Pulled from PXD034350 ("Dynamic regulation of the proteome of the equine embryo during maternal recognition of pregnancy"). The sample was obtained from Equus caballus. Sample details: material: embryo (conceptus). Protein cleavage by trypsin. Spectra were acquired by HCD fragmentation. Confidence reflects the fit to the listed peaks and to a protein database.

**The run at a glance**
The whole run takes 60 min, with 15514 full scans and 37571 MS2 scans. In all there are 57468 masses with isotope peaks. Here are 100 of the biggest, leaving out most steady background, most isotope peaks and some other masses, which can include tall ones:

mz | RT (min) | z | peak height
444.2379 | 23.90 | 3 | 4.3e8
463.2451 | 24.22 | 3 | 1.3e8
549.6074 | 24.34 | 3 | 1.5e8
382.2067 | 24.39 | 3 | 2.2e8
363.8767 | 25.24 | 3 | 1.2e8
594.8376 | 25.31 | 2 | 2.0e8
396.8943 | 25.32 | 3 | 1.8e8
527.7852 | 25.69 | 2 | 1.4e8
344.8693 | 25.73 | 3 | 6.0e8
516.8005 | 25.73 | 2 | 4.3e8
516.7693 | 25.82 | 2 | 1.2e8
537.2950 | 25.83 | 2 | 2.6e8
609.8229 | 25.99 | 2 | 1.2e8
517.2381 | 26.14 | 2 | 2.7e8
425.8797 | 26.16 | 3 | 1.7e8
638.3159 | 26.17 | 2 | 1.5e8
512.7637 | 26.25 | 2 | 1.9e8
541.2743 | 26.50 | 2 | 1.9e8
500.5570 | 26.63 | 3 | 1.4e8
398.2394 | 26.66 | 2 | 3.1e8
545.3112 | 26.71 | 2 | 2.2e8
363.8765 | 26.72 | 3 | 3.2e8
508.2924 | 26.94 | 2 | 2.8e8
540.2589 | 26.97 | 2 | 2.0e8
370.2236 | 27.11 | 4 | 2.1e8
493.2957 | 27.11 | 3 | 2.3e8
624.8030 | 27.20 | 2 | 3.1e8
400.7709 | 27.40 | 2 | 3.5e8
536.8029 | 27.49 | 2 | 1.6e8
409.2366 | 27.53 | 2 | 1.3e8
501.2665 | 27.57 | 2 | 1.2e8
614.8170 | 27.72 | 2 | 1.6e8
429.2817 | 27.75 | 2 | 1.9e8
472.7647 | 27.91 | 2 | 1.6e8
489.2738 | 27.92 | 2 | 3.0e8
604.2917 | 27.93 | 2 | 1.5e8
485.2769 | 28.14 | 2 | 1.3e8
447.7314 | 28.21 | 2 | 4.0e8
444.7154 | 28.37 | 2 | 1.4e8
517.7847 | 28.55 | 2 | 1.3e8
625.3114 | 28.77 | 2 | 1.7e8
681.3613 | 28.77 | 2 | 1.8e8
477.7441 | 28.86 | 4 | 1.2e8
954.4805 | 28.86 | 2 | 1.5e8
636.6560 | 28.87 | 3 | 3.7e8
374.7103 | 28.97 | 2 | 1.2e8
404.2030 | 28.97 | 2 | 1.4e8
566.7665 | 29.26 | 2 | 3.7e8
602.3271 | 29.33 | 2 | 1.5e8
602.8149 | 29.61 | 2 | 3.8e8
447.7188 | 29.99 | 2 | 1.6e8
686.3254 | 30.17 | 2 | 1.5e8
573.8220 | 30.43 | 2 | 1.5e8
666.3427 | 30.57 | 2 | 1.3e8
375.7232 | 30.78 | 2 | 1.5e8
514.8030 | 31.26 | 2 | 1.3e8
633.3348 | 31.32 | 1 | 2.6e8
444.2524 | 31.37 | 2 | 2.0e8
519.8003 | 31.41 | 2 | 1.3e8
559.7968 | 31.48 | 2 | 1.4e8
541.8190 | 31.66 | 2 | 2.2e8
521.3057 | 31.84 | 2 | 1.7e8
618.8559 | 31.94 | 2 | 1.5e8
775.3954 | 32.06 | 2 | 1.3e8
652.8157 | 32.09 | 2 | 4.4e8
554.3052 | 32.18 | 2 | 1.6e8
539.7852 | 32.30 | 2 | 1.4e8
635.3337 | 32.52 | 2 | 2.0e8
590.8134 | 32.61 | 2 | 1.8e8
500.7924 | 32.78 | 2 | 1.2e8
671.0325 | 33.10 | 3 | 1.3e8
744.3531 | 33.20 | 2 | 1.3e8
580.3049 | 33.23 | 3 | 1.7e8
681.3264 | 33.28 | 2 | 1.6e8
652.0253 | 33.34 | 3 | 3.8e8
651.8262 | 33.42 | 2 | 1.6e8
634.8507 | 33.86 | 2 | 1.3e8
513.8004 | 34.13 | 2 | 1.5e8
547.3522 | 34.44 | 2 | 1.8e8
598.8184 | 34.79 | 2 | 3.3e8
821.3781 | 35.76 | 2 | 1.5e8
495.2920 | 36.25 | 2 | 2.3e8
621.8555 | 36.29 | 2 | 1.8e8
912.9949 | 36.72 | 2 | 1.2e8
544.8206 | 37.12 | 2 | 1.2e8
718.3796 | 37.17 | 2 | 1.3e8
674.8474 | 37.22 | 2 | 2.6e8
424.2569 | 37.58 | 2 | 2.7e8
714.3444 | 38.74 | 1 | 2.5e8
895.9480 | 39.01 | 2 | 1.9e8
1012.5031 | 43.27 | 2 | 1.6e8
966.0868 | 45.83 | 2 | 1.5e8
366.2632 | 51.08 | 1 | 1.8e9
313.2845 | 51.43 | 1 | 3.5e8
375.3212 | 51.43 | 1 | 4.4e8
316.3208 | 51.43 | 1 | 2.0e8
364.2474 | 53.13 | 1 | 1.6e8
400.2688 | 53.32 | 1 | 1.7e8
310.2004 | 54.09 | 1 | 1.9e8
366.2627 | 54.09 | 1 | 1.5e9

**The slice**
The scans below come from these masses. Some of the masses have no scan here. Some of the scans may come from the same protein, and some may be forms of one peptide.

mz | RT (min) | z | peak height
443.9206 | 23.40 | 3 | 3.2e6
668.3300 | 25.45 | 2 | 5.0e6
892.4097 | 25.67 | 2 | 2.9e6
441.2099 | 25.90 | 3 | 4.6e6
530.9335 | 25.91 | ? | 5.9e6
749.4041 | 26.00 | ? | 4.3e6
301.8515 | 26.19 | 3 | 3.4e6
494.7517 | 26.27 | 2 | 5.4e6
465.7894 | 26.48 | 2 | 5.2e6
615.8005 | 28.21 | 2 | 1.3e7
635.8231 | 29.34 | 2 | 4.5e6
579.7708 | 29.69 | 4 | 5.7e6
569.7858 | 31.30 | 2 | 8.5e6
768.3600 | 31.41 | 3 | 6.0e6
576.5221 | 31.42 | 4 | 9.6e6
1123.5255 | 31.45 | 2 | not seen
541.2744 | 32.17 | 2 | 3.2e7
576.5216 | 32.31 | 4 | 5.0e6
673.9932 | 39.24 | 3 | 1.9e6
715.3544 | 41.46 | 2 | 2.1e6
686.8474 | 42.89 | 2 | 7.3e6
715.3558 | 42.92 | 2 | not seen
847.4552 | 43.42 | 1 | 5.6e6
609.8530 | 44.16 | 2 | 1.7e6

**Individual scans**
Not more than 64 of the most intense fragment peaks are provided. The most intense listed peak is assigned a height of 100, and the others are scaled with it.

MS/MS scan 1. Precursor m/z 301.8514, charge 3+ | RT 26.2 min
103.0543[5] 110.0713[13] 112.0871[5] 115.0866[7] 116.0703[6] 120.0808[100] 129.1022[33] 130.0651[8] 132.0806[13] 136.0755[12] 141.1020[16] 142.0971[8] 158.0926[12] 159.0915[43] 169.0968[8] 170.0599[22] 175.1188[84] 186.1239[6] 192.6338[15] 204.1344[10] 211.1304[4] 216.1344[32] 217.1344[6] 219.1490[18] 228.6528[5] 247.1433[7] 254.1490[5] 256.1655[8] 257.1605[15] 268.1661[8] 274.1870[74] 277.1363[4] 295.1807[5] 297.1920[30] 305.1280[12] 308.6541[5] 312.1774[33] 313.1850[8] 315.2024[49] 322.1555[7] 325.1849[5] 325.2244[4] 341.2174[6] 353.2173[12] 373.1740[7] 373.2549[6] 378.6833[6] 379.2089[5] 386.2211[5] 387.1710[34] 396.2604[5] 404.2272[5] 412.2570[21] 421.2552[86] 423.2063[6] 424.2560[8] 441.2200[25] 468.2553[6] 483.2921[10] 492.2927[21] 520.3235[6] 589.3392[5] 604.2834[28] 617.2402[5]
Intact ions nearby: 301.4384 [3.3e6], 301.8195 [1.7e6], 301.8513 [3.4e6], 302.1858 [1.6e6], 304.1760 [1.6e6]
Identified fragments: 175.1188: y1 | 274.1870: y2 | 421.2552: y3 | 211.1304: y3++ | 492.2927: y4 | 589.3392: y5 | 216.1344: b2 | 315.2024: b3 | 412.2570: b4 | 483.2921: b5 | 158.0926: y1-NH3 | 257.1605: y2-NH3 | 404.2272: y3-NH3 | 297.1920: b3-H2O | 141.1020: internal-PA-CO | 169.0968: internal-PA | 219.1490: internal-FV-CO | 247.1433: internal-FV | 268.1661: internal-VPA | 325.2244: internal-KVP | 396.2604: internal-KVPA | 112.0871: imm. R-NH3 | 120.0808: imm. F
Putative peptide: SKVPAFVR, very strong, 99%
Source protein: Phosphatidylinositol transfer protein beta isoform (PITPNB, A0A5F5PL45)

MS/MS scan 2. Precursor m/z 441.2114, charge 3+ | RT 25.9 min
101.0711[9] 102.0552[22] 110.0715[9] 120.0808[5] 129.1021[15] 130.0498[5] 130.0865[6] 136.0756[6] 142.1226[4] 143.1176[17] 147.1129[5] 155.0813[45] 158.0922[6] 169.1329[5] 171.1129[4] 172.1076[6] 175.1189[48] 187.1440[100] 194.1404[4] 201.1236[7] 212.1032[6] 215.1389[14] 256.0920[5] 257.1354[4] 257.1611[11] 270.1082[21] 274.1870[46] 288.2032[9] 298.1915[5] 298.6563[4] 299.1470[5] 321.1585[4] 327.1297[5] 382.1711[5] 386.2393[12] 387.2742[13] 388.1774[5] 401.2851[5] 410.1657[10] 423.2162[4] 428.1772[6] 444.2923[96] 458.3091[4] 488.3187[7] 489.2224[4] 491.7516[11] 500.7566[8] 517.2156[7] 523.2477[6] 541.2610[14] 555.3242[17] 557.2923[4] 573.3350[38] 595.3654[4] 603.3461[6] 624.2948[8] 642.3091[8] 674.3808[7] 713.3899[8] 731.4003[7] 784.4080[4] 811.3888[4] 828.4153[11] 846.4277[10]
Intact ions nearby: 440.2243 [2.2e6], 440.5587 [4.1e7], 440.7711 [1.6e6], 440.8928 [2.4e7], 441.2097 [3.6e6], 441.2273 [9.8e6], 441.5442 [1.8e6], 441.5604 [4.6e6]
Identified fragments: 175.1189: y1 | 288.2032: y2 | 401.2851: y3 | 488.3187: y4 | 603.3461: y5 | 388.1774: b3 | 517.2156: b4 | 158.0922: y1-NH3 | 489.2224: a4 | 102.0552: imm. E
Putative peptide: [Carbamyl]-RMGESDDSILR, very weak, 35%; or something unlisted, moderate, 65%
Source protein: Small ribosomal subunit protein eS21 (RPS21, A0A3Q2LKV4), if the peptide is right

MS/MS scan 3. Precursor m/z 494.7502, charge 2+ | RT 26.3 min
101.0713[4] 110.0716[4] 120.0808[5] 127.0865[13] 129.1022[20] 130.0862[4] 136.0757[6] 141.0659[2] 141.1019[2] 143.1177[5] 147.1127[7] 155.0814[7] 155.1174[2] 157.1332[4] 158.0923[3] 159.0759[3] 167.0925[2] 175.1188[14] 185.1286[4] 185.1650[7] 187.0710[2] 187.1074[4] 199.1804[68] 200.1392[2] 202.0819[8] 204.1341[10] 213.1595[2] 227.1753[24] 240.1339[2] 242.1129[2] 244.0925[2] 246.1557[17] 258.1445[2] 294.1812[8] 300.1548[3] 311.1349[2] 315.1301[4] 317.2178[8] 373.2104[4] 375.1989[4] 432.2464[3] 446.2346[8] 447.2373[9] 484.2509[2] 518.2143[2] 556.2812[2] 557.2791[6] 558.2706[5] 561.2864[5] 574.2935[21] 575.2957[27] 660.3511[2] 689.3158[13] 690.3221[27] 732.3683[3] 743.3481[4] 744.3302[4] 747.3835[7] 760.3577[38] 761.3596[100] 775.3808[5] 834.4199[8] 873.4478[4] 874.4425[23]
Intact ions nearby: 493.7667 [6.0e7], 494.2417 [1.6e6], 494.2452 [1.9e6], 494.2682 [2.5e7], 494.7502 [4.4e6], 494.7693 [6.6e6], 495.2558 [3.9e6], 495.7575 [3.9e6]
Identified fragments: nothing assigned
Putative peptide: unidentified

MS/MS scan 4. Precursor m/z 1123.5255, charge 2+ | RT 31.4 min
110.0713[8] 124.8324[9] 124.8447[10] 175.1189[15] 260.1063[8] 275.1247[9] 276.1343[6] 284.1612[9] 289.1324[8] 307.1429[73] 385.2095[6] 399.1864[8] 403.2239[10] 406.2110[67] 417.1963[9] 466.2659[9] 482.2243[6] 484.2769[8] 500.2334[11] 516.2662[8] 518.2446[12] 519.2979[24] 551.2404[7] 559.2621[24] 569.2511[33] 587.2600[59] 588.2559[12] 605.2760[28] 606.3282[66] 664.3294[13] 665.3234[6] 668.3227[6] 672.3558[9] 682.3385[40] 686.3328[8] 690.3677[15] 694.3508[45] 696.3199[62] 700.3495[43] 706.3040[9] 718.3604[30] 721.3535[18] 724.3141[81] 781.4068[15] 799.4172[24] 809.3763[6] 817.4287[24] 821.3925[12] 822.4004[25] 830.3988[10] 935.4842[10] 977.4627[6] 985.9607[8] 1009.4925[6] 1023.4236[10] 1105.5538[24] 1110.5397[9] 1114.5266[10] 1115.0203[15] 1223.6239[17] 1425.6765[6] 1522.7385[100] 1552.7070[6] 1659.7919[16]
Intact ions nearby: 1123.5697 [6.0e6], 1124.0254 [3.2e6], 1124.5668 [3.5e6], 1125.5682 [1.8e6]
Identified fragments: 175.1189: y1 | 403.2239: y3 | 694.3508: y5 | 809.3763: y6 | 1009.4925: y8 | 1110.5397: y9 | 1223.6239: y10 | 1425.6765: y12 | 1522.7385: y13 | 1659.7919: y14 | 830.3988: y14++ | 985.9607: y17++ | 276.1343: b2 | 587.2600: b5 | 724.3141: b6 | 1023.4236: b9 | 1552.7070: b14 | 821.3925: y14-H2O++ | 569.2511: b5-H2O | 706.3040: b6-H2O | 559.2621: a5 | 696.3199: a6 | 1114.5266: precursor-H2O++ | 1115.0203: precursor-NH3++ | 417.1963: internal-SDIT | 110.0713: imm. H
Putative peptide: FQSSHHPSDITSLDQYVER, very strong, 99%
Source protein: Endoplasmin (HSP90B1, A0A9L0T291)

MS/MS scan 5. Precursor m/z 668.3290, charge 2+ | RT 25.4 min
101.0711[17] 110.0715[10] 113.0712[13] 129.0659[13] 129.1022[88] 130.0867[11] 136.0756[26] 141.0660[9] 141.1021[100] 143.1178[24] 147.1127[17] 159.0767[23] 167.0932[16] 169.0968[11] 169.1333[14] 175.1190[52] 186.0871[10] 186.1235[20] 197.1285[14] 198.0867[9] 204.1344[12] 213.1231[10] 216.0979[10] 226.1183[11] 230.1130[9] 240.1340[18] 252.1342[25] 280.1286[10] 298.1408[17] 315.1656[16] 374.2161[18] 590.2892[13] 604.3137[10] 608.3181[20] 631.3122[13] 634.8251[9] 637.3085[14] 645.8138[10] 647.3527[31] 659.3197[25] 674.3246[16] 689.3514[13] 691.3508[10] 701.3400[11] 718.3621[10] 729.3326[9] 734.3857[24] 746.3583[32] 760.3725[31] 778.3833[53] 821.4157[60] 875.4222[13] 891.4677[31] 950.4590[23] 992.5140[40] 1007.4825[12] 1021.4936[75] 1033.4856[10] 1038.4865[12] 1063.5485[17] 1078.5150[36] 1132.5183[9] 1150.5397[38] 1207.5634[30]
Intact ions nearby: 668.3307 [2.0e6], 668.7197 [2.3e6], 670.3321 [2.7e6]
Identified fragments: 175.1190: y1 | 647.3527: y5 | 734.3857: y6 | 821.4157: y7 | 950.4590: y8 | 1021.4936: y9 | 1150.5397: y10 | 315.1656: b2 | 1132.5183: y10-H2O | 298.1408: b2-NH3 | 659.3197: precursor-H2O++
Putative peptide: K[Carbamidomethyl]EAESSPFVER, weak, 40%; or [Carbamidomethyl]-KEAESSPFVER, very weak, 35%; or something unlisted, very weak, 25%
Same sequence; the site is what is uncertain.
Source protein: Endoplasmin (HSP90B1, A0A9L0T291), if the peptide is right

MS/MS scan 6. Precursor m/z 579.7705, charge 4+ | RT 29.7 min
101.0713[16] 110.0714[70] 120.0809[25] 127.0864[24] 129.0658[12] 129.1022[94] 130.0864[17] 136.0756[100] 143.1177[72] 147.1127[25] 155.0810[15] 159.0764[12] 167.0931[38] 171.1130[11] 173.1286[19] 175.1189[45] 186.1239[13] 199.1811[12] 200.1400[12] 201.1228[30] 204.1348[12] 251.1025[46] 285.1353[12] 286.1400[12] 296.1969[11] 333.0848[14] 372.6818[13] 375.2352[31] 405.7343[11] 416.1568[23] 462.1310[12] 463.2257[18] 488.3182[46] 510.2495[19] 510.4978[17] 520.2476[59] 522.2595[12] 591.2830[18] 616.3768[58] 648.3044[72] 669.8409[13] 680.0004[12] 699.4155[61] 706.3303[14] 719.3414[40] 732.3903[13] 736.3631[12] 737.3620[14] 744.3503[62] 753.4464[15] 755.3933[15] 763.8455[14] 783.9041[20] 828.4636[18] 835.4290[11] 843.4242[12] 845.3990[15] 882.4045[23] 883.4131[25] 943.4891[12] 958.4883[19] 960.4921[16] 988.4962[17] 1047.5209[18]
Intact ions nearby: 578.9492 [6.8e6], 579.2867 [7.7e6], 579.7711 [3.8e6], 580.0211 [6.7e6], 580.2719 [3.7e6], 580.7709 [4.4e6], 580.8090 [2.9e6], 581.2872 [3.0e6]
Identified fragments: 175.1189: y1 | 375.2352: y3 | 488.3182: y4 | 616.3768: y5 | 405.7343: y6++ | 706.3303: y11++ | 763.8455: y12++ | 680.0004: y16+++ | 510.2495: y16++++ | 416.1568: b3 | 251.1025: a2 | 101.0713: imm. Q | 110.0714: imm. H | 120.0809: imm. F | 136.0756: imm. Y | 510.4978: y16++++ iso1
Putative peptide: DYHFKVDNDENEH[Carbamidomethyl]QLSLR, very weak, 35%; or DYHFKVDND[Carbamidomethyl]ENEHQLSLR, very weak, 10%; or DYHFKVDNDENE[Carbamidomethyl]HQLSLR, very weak, 10%; or DYHFKVDNDE[Carbamidomethyl]NEHQLSLR, very weak, 10%; or something unlisted, very weak, 35%
Same sequence; the site is what is uncertain.
Source protein: Nucleophosmin (NPM1, F6X9D3), if the peptide is right

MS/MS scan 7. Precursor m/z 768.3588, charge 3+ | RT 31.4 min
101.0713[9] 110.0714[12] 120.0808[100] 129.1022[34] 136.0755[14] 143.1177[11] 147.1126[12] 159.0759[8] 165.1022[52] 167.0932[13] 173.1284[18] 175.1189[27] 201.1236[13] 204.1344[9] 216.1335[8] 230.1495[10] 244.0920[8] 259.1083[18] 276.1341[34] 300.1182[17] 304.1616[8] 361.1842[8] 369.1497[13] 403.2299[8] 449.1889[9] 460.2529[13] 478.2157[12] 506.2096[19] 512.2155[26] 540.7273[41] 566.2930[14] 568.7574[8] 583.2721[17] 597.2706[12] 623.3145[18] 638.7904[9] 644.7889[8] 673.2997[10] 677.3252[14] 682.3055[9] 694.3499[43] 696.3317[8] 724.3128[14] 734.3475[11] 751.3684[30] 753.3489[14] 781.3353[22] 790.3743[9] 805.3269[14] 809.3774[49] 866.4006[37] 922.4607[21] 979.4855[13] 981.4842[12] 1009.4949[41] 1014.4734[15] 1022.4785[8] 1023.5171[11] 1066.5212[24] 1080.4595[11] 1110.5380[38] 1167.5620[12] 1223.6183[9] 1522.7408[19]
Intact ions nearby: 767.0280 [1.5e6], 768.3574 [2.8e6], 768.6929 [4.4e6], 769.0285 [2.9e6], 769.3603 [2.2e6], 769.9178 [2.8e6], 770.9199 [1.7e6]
Identified fragments: 175.1189: y1 | 304.1616: y2 | 403.2299: y3 | 566.2930: y4 | 694.3499: y5 | 809.3774: y6 | 922.4607: y7 | 1009.4949: y8 | 1110.5380: y9 | 1223.6183: y10 | 1522.7408: y13 | 1014.4734: y17++ | 276.1341: b2 | 781.3353: b6 | 540.7273: b9++ | 597.2706: b10++ | 677.3252: y5-NH3 | 259.1083: b2-NH3 | 638.7904: b11-H2O++ | 682.3055: b12-H2O++ | 173.1284: internal-SL-CO | 201.1236: internal-SL | 244.0920: internal-DQ | 300.1182: internal-PSD | 506.2096: internal-SSHH[Carbamidomethyl] | 101.0713: imm. Q | 110.0714: imm. H | 120.0808: imm. F | 136.0755: imm. Y
Putative peptide: FQSSHH[Carbamidomethyl]PSDITSLDQYVER, very weak, 35%; or FQSSH[Carbamidomethyl]HPSDITSLDQYVER, very weak, 35%; or FQSSHHPSD[Carbamidomethyl]ITSLDQYVER, very weak, 5%; or something unlisted, very weak, 25%
Same sequence; the site is what is uncertain.
Source protein: Endoplasmin (HSP90B1, A0A9L0T291), if the peptide is right

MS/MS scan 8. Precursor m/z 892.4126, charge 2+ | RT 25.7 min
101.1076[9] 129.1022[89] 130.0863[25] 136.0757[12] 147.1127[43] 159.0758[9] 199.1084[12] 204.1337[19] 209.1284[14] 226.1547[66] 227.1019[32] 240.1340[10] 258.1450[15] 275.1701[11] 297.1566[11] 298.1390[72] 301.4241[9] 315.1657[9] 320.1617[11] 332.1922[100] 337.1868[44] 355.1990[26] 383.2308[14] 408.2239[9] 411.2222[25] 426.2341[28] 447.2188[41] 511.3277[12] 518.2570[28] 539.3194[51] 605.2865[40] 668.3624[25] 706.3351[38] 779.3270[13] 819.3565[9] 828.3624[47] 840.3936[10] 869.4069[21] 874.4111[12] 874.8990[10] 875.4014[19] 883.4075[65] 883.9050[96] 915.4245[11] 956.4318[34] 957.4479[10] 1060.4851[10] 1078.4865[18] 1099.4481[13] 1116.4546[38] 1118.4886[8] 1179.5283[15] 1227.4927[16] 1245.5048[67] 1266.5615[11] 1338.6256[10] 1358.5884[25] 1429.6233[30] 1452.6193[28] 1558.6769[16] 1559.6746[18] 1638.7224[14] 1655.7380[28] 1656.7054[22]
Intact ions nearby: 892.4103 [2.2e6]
Identified fragments: 147.1127: y1 | 275.1701: y2 | 332.1922: y3 | 447.2188: y4 | 518.2570: y5 | 605.2865: y6 | 706.3351: y7 | 869.4069: y8 | 956.4318: y9 | 1116.4546: y10 | 1245.5048: y11 | 1358.5884: y12 | 1429.6233: y13 | 1558.6769: y14 | 1655.7380: y15 | 828.3624: y15++ | 226.1547: b2 | 355.1990: b3 | 426.2341: b4 | 539.3194: b5 | 668.3624: b6 | 915.4245: b8 | 1078.4865: b9 | 1179.5283: b10 | 1266.5615: b11 | 1452.6193: b13 | 819.3565: b15++ | 129.1022: y1-H2O | 130.0863: y1-NH3 | 258.1450: y2-NH3 | 315.1657: y3-NH3 | 1227.4927: y11-H2O | 209.1284: b2-NH3 | 337.1868: b3-H2O | 408.2239: b4-H2O | 1060.4851: b9-H2O | 101.1076: a1 | 883.4075: precursor-H2O++ | 883.9050: precursor-NH3++ | 159.0758: internal-SA | 199.1084: internal-PE-CO | 227.1019: internal-PE | 298.1390: internal-PEA | 411.2222: internal-PEAI | 136.0757: imm. Y | 1559.6746: y14 iso1
Putative peptide: KPEAIEC[Carbamidomethyl]SYTSADGQK, very strong, 99%
Source protein: 7-dehydrocholesterol reductase (DHCR7, F6TQP5)

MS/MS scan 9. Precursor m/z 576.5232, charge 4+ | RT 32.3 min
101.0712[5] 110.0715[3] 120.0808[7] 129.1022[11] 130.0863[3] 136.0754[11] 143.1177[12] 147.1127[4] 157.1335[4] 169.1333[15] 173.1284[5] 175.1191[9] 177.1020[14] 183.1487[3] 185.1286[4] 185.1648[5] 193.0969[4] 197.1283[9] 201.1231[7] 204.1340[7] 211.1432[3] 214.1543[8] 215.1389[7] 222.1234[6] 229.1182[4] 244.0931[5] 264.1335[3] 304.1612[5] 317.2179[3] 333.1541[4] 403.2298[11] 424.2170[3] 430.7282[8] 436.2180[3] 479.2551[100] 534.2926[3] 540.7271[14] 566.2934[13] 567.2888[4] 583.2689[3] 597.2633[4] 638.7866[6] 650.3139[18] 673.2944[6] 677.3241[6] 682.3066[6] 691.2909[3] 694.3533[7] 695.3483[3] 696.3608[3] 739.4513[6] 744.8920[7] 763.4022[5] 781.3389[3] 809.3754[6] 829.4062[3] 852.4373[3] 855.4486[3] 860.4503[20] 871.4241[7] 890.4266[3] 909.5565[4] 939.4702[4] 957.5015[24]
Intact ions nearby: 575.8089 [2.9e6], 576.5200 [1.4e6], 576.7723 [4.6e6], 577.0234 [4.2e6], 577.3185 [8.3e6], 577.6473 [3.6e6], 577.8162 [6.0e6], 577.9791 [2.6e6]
Against scan 4, this peptide measures about 57.03 Da heavier. Recurring here: scan 4's y1, y3, y5 and y6. Moved by the same mass: scan 4's b2 to 333.1541, b6 to 781.3389.
Identified fragments: 175.1191: y1 | 304.1612: y2 | 403.2298: y3 | 566.2934: y4 | 694.3533: y5 | 809.3754: y6 | 333.1541: b2 | 781.3389: b6 | 540.7271: b9++ | 597.2633: b10++ | 677.3241: y5-NH3 | 890.4266: y15-NH3++ | 638.7866: b11-H2O++ | 682.3066: b12-H2O++ | 177.1020: a1 | 101.0712: imm. Q | 110.0715: imm. H | 120.0808: imm. F | 136.0754: imm. Y
Putative peptide: [Carbamidomethyl]-FQSSHHPSDITSLDQYVER, moderate, 70%; or something unlisted, very weak, 30%
Source protein: Endoplasmin (HSP90B1, A0A9L0T291), if the peptide is right

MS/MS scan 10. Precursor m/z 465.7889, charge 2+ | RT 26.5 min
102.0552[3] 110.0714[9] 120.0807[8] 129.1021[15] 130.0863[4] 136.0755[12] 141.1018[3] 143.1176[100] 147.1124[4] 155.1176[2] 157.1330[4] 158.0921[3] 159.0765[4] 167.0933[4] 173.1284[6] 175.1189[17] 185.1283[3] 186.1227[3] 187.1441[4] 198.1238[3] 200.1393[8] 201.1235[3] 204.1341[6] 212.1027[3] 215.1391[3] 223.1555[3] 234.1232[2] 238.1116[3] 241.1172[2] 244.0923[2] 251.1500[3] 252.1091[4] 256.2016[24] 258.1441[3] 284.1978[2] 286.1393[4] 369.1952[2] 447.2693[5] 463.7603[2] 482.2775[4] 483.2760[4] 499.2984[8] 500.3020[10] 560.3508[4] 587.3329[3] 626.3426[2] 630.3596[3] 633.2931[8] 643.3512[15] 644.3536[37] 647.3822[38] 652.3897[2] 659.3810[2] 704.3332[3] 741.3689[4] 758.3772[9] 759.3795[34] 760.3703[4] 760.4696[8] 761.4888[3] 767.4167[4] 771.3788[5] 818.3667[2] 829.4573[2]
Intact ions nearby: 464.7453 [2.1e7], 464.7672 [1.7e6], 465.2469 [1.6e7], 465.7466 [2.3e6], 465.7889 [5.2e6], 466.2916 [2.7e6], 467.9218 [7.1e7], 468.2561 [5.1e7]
Identified fragments: 175.1189: y1 | 447.2693: y4 | 560.3508: y5 | 647.3822: y6 | 760.4696: y7 | 284.1978: b2 | 158.0921: y1-NH3 | 630.3596: y6-NH3 | 143.1176: a1 | 256.2016: a2 | 258.1441: internal-ISG
Putative peptide: [Carbamidomethyl]-LLSISGKR, strong, 90%
Source protein: Nucleophosmin (NPM1, F6X9D3)

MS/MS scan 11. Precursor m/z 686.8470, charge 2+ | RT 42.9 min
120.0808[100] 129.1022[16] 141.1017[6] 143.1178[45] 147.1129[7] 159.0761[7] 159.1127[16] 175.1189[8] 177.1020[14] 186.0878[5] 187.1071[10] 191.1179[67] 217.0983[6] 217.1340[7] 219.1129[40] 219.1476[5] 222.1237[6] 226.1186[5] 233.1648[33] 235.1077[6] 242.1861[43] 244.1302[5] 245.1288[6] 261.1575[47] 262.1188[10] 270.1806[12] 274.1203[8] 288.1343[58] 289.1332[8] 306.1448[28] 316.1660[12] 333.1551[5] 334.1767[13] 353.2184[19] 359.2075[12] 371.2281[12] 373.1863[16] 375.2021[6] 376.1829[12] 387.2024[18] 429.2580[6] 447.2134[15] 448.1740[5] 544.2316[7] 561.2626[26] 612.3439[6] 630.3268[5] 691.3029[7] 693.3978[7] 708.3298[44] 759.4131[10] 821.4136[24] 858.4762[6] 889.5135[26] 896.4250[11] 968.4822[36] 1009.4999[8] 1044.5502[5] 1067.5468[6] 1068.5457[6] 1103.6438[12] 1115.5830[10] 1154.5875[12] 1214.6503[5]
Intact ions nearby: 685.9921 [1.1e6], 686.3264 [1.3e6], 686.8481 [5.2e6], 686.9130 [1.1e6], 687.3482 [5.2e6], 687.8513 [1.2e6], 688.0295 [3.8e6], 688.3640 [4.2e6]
Identified fragments: 147.1129: y1 | 261.1575: y2 | 376.1829: y3 | 561.2626: y5 | 708.3298: y6 | 821.4136: y7 | 968.4822: y8 | 1067.5468: y9 | 1154.5875: y10 | 219.1129: b2 | 306.1448: b3 | 129.1022: y1-H2O | 244.1302: y2-NH3 | 544.2316: y5-NH3 | 691.3029: y6-NH3 | 288.1343: b3-H2O | 387.2024: b4-H2O | 191.1179: a2 | 159.1127: internal-SV-CO | 186.0878: internal-NA | 187.1071: internal-SV | 217.0983: internal-FS-H2O | 235.1077: internal-FS | 262.1188: internal-FN | 316.1660: internal-FSV-H2O | 333.1551: internal-FNA | 334.1767: internal-FSV | 375.2021: internal-LFN | 120.0808: imm. F | 1068.5457: y9 iso1
Putative peptide: AFSVFLFNADNK, very strong, 99%
Source protein: isopentenyl-diphosphate Delta-isomerase (IDI1, F6S2D0)

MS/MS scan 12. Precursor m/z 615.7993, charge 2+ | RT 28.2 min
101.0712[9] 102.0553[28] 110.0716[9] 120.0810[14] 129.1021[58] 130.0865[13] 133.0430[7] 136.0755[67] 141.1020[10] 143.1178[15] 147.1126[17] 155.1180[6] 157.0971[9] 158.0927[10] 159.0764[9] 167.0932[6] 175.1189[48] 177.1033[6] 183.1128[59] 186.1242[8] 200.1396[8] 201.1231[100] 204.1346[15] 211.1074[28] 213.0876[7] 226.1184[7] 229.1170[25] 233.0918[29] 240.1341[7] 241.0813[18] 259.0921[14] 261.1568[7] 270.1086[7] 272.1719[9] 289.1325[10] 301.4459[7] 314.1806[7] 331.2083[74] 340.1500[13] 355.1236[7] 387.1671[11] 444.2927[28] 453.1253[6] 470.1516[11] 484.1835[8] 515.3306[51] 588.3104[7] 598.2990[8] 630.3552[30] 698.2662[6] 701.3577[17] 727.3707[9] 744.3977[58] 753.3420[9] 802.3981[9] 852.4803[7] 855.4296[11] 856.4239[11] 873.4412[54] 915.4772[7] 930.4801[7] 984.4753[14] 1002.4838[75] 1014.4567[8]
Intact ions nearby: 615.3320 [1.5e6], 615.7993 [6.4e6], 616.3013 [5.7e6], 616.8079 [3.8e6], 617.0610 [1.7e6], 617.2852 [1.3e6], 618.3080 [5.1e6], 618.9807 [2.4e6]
Identified fragments: 175.1189: y1 | 331.2083: y3 | 444.2927: y4 | 515.3306: y5 | 630.3552: y6 | 744.3977: y7 | 873.4412: y8 | 1002.4838: y9 | 229.1170: b2 | 158.0927: y1-NH3 | 314.1806: y3-NH3 | 727.3707: y7-NH3 | 855.4296: y8-H2O | 984.4753: y9-H2O | 211.1074: b2-H2O | 340.1500: b3-H2O | 698.2662: b6-H2O | 102.0553: a1 | 201.1231: a2 | 129.1021: internal-GV-CO | 157.0971: internal-GV | 241.0813: internal-EE-H2O | 259.0921: internal-EE
Putative peptide: EVEENDAIGVR, very strong, 99%
Source protein: isopentenyl-diphosphate Delta-isomerase (IDI1, F6S2D0)

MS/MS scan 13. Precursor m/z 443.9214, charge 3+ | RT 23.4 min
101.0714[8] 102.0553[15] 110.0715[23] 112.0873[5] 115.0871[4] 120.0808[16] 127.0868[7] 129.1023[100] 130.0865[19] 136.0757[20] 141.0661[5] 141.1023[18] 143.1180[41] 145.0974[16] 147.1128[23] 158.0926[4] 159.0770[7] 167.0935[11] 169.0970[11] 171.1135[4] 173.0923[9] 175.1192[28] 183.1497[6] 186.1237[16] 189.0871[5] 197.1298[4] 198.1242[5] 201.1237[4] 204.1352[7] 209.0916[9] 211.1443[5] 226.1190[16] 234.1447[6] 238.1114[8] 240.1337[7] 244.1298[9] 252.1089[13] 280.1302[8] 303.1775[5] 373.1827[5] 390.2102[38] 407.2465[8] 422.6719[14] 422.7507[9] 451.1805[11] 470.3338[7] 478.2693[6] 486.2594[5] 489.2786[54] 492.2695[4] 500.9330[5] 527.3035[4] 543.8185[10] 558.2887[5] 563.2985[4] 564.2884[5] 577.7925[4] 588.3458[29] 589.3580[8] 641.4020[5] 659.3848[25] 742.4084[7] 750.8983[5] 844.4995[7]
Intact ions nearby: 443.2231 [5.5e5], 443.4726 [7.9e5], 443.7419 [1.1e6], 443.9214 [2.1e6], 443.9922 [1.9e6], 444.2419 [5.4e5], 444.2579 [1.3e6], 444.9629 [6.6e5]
Identified fragments: 175.1192: y1 | 303.1775: y2 | 390.2102: y3 | 489.2786: y4 | 588.3458: y5 | 659.3848: y6 | 844.4995: y7 | 422.7507: y7++ | 543.8185: y9++ | 244.1298: b2 | 486.2594: b4 | 742.4084: b6 | 158.0926: y1-NH3 | 373.1827: y3-NH3 | 478.2693: y8-H2O++ | 226.1190: b2-H2O | 101.0714: imm. Q | 102.0553: imm. E | 112.0873: imm. R-NH3
Putative peptide: DKIEK[Carbamidomethyl]AVVSQR, strong, 85%; or something unlisted, very weak, 15%
Source protein: Endoplasmin (HSP90B1, A0A9L0T291)

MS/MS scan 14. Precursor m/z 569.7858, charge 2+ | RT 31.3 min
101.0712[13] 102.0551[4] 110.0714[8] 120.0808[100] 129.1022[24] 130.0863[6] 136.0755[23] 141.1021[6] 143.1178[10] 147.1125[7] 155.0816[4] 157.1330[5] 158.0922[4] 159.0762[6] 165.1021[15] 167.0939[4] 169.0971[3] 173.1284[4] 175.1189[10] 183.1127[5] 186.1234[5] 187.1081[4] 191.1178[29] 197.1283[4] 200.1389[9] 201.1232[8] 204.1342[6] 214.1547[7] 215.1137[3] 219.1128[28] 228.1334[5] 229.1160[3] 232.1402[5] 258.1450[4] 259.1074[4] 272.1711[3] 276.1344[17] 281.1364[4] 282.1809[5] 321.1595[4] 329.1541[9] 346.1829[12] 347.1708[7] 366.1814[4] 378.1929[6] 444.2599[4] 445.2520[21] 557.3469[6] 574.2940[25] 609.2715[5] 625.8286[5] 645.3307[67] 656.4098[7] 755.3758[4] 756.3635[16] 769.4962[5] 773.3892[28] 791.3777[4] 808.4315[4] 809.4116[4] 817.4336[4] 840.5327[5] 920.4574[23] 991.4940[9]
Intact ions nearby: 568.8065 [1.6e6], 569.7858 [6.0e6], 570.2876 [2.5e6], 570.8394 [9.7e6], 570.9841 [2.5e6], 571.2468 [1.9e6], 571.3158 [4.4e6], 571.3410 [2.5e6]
Identified fragments: nothing assigned
Putative peptide: no confident match

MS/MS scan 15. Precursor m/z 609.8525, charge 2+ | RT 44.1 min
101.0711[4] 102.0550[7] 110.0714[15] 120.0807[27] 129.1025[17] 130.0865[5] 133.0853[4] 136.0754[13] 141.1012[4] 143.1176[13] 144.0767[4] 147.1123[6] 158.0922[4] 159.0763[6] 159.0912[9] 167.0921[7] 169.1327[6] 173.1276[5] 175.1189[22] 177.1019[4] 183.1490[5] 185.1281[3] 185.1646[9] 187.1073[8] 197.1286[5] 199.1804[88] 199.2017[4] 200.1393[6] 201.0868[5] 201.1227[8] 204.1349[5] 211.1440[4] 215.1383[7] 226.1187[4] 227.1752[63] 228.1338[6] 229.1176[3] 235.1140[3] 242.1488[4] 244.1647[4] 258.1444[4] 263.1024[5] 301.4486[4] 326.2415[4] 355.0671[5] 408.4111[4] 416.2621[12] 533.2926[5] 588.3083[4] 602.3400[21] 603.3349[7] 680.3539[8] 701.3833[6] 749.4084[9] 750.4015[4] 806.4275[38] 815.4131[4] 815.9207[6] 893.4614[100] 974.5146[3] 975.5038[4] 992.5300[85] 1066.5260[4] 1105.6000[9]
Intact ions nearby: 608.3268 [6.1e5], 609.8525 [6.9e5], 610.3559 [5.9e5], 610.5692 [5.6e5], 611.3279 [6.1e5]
Identified fragments: 175.1189: y1 | 416.2621: y4 | 602.3400: y5 | 749.4084: y6 | 806.4275: y7 | 893.4614: y8 | 992.5300: y9 | 227.1752: b2 | 326.2415: b3 | 158.0922: y1-NH3 | 974.5146: y9-H2O | 975.5038: y9-NH3 | 199.1804: a2 | 185.1281: internal-LA | 187.1073: internal-VS | 242.1488: internal-GLA | 120.0807: imm. F | 159.0912: imm. W
Putative peptide: LLVSGFWGLAR, very strong, 99%
Source protein: 7-dehydrocholesterol reductase (DHCR7, F6TQP5)

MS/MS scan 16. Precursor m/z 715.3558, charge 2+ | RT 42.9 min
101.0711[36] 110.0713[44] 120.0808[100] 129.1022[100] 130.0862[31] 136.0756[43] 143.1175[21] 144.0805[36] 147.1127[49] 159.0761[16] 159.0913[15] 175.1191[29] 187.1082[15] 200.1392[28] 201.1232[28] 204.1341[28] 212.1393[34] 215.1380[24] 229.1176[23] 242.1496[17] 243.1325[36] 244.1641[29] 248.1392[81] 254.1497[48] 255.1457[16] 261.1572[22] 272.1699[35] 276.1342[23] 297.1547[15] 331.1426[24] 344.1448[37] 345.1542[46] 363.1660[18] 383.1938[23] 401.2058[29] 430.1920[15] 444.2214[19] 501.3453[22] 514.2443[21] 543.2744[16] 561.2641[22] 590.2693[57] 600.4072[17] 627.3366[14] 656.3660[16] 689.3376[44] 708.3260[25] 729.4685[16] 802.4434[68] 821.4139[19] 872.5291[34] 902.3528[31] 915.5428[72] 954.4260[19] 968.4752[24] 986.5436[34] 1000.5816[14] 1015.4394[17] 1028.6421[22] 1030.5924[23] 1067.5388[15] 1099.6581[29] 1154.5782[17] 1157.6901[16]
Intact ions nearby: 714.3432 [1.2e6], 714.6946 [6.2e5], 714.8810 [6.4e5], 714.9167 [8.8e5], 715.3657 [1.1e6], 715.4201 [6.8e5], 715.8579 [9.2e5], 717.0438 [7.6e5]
Compared with scan 11, this peptide measures about 57.02 Da heavier. The peaks in common include that scan's y1, y2, y5, y6, y7, y8, y9 and y10. Shifted by that mass: scan 11's b2 to 276.1342, b3 to 363.1660.
Identified fragments: 147.1127: y1 | 261.1572: y2 | 561.2641: y5 | 708.3260: y6 | 821.4139: y7 | 968.4752: y8 | 1067.5388: y9 | 1154.5782: y10 | 276.1342: b2 | 363.1660: b3 | 129.1022: y1-H2O | 130.0862: y1-NH3 | 430.1920: y4-NH3 | 345.1542: b3-H2O | 444.2214: b4-H2O | 101.0711: a1 | 248.1392: a2 | 120.0808: imm. F
Putative peptide: [Carbamidomethyl]-AFSVFLFNADNK, moderate, 70%; or something unlisted, very weak, 30%
Source protein: isopentenyl-diphosphate Delta-isomerase (IDI1, F6S2D0), if the peptide is right

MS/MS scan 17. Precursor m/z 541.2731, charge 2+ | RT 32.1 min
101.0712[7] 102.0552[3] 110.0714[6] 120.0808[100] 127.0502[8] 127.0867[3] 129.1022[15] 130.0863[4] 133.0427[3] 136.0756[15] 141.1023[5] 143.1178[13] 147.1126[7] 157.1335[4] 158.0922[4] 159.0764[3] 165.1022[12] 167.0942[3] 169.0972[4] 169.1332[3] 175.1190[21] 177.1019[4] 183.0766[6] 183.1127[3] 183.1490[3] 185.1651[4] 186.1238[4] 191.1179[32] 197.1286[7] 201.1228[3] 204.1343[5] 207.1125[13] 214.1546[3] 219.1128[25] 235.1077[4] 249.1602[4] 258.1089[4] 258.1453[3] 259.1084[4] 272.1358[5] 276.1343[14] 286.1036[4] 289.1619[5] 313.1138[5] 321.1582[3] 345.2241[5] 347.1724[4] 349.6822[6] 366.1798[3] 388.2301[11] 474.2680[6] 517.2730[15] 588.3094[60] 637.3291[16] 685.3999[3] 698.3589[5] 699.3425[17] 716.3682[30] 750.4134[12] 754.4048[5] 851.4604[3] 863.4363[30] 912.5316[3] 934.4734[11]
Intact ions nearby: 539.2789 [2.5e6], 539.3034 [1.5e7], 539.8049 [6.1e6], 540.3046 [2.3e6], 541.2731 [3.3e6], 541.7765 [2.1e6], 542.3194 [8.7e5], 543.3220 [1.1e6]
Identified fragments: 175.1190: y1 | 289.1619: y2 | 388.2301: y3 | 517.2730: y4 | 588.3094: y5 | 716.3682: y6 | 863.4363: y7 | 934.4734: y8 | 219.1128: b2 | 366.1798: b3 | 158.0922: y1-NH3 | 272.1358: y2-NH3 | 698.3589: y6-H2O | 699.3425: y6-NH3 | 349.6822: y6-H2O++ | 191.1179: a2 | 276.1343: internal-FQ | 347.1724: internal-AFQ | 101.0712: imm. Q | 102.0552: imm. E | 120.0808: imm. F
Putative peptide: FAFQAEVNR, very strong, 99%
Source protein: Endoplasmin (HSP90B1, A0A9L0T291)

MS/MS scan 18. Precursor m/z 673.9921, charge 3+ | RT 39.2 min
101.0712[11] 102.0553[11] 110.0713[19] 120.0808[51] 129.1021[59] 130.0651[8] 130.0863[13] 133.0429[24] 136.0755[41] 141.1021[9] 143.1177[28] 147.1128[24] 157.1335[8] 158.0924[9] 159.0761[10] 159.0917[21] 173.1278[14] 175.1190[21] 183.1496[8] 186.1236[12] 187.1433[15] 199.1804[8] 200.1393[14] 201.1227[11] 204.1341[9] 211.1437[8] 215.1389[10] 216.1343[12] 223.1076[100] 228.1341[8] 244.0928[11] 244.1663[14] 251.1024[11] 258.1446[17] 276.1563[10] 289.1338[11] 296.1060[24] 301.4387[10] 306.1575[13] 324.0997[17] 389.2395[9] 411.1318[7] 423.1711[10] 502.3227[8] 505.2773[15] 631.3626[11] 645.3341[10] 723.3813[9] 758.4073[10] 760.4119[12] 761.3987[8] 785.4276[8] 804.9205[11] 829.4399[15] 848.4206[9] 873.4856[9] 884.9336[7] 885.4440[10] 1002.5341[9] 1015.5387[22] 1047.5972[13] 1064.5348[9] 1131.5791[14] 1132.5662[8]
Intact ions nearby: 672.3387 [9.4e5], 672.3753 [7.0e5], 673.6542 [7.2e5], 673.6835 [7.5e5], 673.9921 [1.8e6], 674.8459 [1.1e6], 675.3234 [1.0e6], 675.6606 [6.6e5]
Identified fragments: 147.1128: y1 | 276.1563: y2 | 389.2395: y3 | 502.3227: y4 | 631.3626: y5 | 760.4119: y6 | 873.4856: y7 | 1002.5341: y8 | 1131.5791: y9 | 723.3813: y12++ | 804.9205: y13++ | 884.9336: y14++ | 251.1024: b2 | 411.1318: b3 | 129.1021: y1-H2O | 130.0863: y1-NH3 | 258.1446: y2-H2O | 223.1076: a2 | 423.1711: internal-C[Carbamidomethyl]YV | 102.0553: imm. E | 133.0429: imm. C(cam) | 136.0755: imm. Y
Putative peptide: SYC[Carbamidomethyl]YVSKEELEELLEK as its M+1 isotope, very strong, 99%
Source protein: isopentenyl-diphosphate Delta-isomerase (IDI1, F6S2D0)

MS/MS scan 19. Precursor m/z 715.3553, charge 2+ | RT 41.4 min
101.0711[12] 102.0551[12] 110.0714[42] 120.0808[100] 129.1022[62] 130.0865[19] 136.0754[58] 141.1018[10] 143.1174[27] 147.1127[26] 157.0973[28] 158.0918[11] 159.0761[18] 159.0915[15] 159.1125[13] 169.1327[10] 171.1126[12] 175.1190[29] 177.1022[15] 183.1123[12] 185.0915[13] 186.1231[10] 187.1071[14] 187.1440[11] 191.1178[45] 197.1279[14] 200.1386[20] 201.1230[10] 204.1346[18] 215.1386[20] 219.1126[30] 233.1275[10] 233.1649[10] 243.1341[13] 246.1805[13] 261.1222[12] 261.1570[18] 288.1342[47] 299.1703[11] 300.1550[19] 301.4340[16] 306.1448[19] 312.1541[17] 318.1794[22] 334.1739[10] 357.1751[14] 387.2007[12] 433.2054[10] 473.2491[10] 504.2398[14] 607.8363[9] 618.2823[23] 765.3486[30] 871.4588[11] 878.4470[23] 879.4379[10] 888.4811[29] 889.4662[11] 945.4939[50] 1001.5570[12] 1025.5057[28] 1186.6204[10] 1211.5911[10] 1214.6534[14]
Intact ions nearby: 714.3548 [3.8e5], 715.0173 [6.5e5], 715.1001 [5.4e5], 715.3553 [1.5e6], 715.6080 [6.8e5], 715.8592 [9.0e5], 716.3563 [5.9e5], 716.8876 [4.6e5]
Relative to scan 11, the neutral mass is about 57.02 Da heavier. Recurring here: scan 11's b2, b3, y1 and y2. Shifted by that mass: that scan's y3 to 433.2054, y5 to 618.2823, y6 to 765.3486, y7 to 878.4470, y8 to 1025.5057.
Identified fragments: 147.1127: y1 | 261.1570: y2 | 433.2054: y3 | 504.2398: y4 | 618.2823: y5 | 765.3486: y6 | 878.4470: y7 | 1025.5057: y8 | 1211.5911: y10 | 219.1126: b2 | 306.1448: b3 | 129.1022: y1-H2O | 130.0865: y1-NH3 | 288.1342: b3-H2O | 387.2007: b4-H2O | 191.1178: a2 | 334.1739: internal-FSV | 120.0808: imm. F
Putative peptide: AFSVFLFNAD[Carbamidomethyl]NK, moderate, 70%; or something unlisted, very weak, 30%
Source protein: isopentenyl-diphosphate Delta-isomerase (IDI1, F6S2D0), if the peptide is right

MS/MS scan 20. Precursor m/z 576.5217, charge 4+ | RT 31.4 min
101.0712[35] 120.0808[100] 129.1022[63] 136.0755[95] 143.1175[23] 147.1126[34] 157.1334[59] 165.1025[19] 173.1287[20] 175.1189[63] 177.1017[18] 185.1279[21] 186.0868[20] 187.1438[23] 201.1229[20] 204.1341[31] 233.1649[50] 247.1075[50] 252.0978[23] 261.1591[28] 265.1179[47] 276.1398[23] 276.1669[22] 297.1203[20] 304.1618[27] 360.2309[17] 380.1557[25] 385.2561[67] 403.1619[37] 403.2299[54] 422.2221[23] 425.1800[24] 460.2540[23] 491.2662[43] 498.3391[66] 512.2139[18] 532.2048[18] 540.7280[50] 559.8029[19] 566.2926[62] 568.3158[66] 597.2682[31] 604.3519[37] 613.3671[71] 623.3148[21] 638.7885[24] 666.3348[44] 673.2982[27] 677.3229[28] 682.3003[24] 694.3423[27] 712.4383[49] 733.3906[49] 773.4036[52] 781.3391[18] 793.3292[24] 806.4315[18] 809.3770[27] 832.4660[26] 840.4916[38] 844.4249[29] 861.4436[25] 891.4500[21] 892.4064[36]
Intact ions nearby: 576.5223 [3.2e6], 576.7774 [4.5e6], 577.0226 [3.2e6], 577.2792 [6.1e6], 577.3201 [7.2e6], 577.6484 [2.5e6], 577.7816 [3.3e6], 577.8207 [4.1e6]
Identified fragments: 175.1189: y1 | 304.1618: y2 | 403.2299: y3 | 566.2926: y4 | 809.3770: y6 | 781.3391: b6 | 540.7280: b9++ | 597.2682: b10++ | 677.3229: y5-NH3 | 403.1619: b3-NH3 | 638.7885: b11-H2O++ | 682.3003: b12-H2O++ | 177.1017: a1 | 101.0712: imm. Q | 120.0808: imm. F | 136.0755: imm. Y
Putative peptide: [Carbamidomethyl]-FQSSHHPSDITSLDQYVER, very weak, 25%; or FQSSHH[Carbamidomethyl]PSDITSLDQYVER, very weak, 20%; or FQSSH[Carbamidomethyl]HPSDITSLDQYVER, very weak, 20%; or something unlisted, very weak, 35%
Same sequence; the site is what is uncertain.
Source protein: Endoplasmin (HSP90B1, A0A9L0T291), if the peptide is right

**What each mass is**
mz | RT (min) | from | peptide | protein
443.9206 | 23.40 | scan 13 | DKIEK[Carbamidomethyl]AVVSQR | HSP90B1
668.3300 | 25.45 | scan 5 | K[Carbamidomethyl]EAESSPFVER (only a guess) | HSP90B1, if the peptide is right
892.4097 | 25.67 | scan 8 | KPEAIEC[Carbamidomethyl]SYTSADGQK | DHCR7
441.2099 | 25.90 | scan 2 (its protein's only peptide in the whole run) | [Carbamyl]-RMGESDDSILR (only a guess) | RPS21, if the peptide is right (rests on one peptide)
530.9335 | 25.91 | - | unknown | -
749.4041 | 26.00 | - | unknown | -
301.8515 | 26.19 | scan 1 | SKVPAFVR | PITPNB
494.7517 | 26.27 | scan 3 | unknown | -
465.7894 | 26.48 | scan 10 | [Carbamidomethyl]-LLSISGKR | NPM1
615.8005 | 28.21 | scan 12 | EVEENDAIGVR | IDI1
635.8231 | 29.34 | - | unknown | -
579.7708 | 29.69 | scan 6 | DYHFKVDNDENEH[Carbamidomethyl]QLSLR (only a guess) | NPM1, if the peptide is right
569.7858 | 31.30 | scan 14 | unknown | -
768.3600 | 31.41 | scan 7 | FQSSHH[Carbamidomethyl]PSDITSLDQYVER (only a guess) | HSP90B1, if the peptide is right
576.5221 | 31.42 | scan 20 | [Carbamidomethyl]-FQSSHHPSDITSLDQYVER (only a guess) | HSP90B1, if the peptide is right
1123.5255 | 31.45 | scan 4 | FQSSHHPSDITSLDQYVER | HSP90B1
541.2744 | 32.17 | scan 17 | FAFQAEVNR | HSP90B1
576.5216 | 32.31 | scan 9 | [Carbamidomethyl]-FQSSHHPSDITSLDQYVER (uncertain) | HSP90B1, if the peptide is right
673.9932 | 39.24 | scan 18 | SYC[Carbamidomethyl]YVSKEELEELLEK as its M+1 isotope | IDI1
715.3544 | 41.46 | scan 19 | AFSVFLFNAD[Carbamidomethyl]NK (uncertain) | IDI1, if the peptide is right
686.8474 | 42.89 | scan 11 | AFSVFLFNADNK | IDI1
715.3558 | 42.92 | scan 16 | [Carbamidomethyl]-AFSVFLFNADNK (uncertain) | IDI1, if the peptide is right
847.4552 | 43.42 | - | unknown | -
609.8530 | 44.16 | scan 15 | LLVSGFWGLAR | DHCR7

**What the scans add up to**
- Scans 4, 13 and 17: 3 peptides of Endoplasmin (HSP90B1, A0A9L0T291). These scans cover residues 76-84, 512-530 and 629-639 of its 814 residues. Scans 5, 7, 9 and 20 may belong here too.
- Scans 8 and 15: 2 peptides of 7-dehydrocholesterol reductase (DHCR7, F6TQP5). These scans cover residues 374-389 and 394-404 of its 475 residues.
- Scans 11, 12 and 18: 3 peptides of isopentenyl-diphosphate Delta-isomerase (IDI1, F6S2D0). These scans cover residues 119-130, 161-171 and 236-251 of its 293 residues. Scans 16 and 19 may belong here too.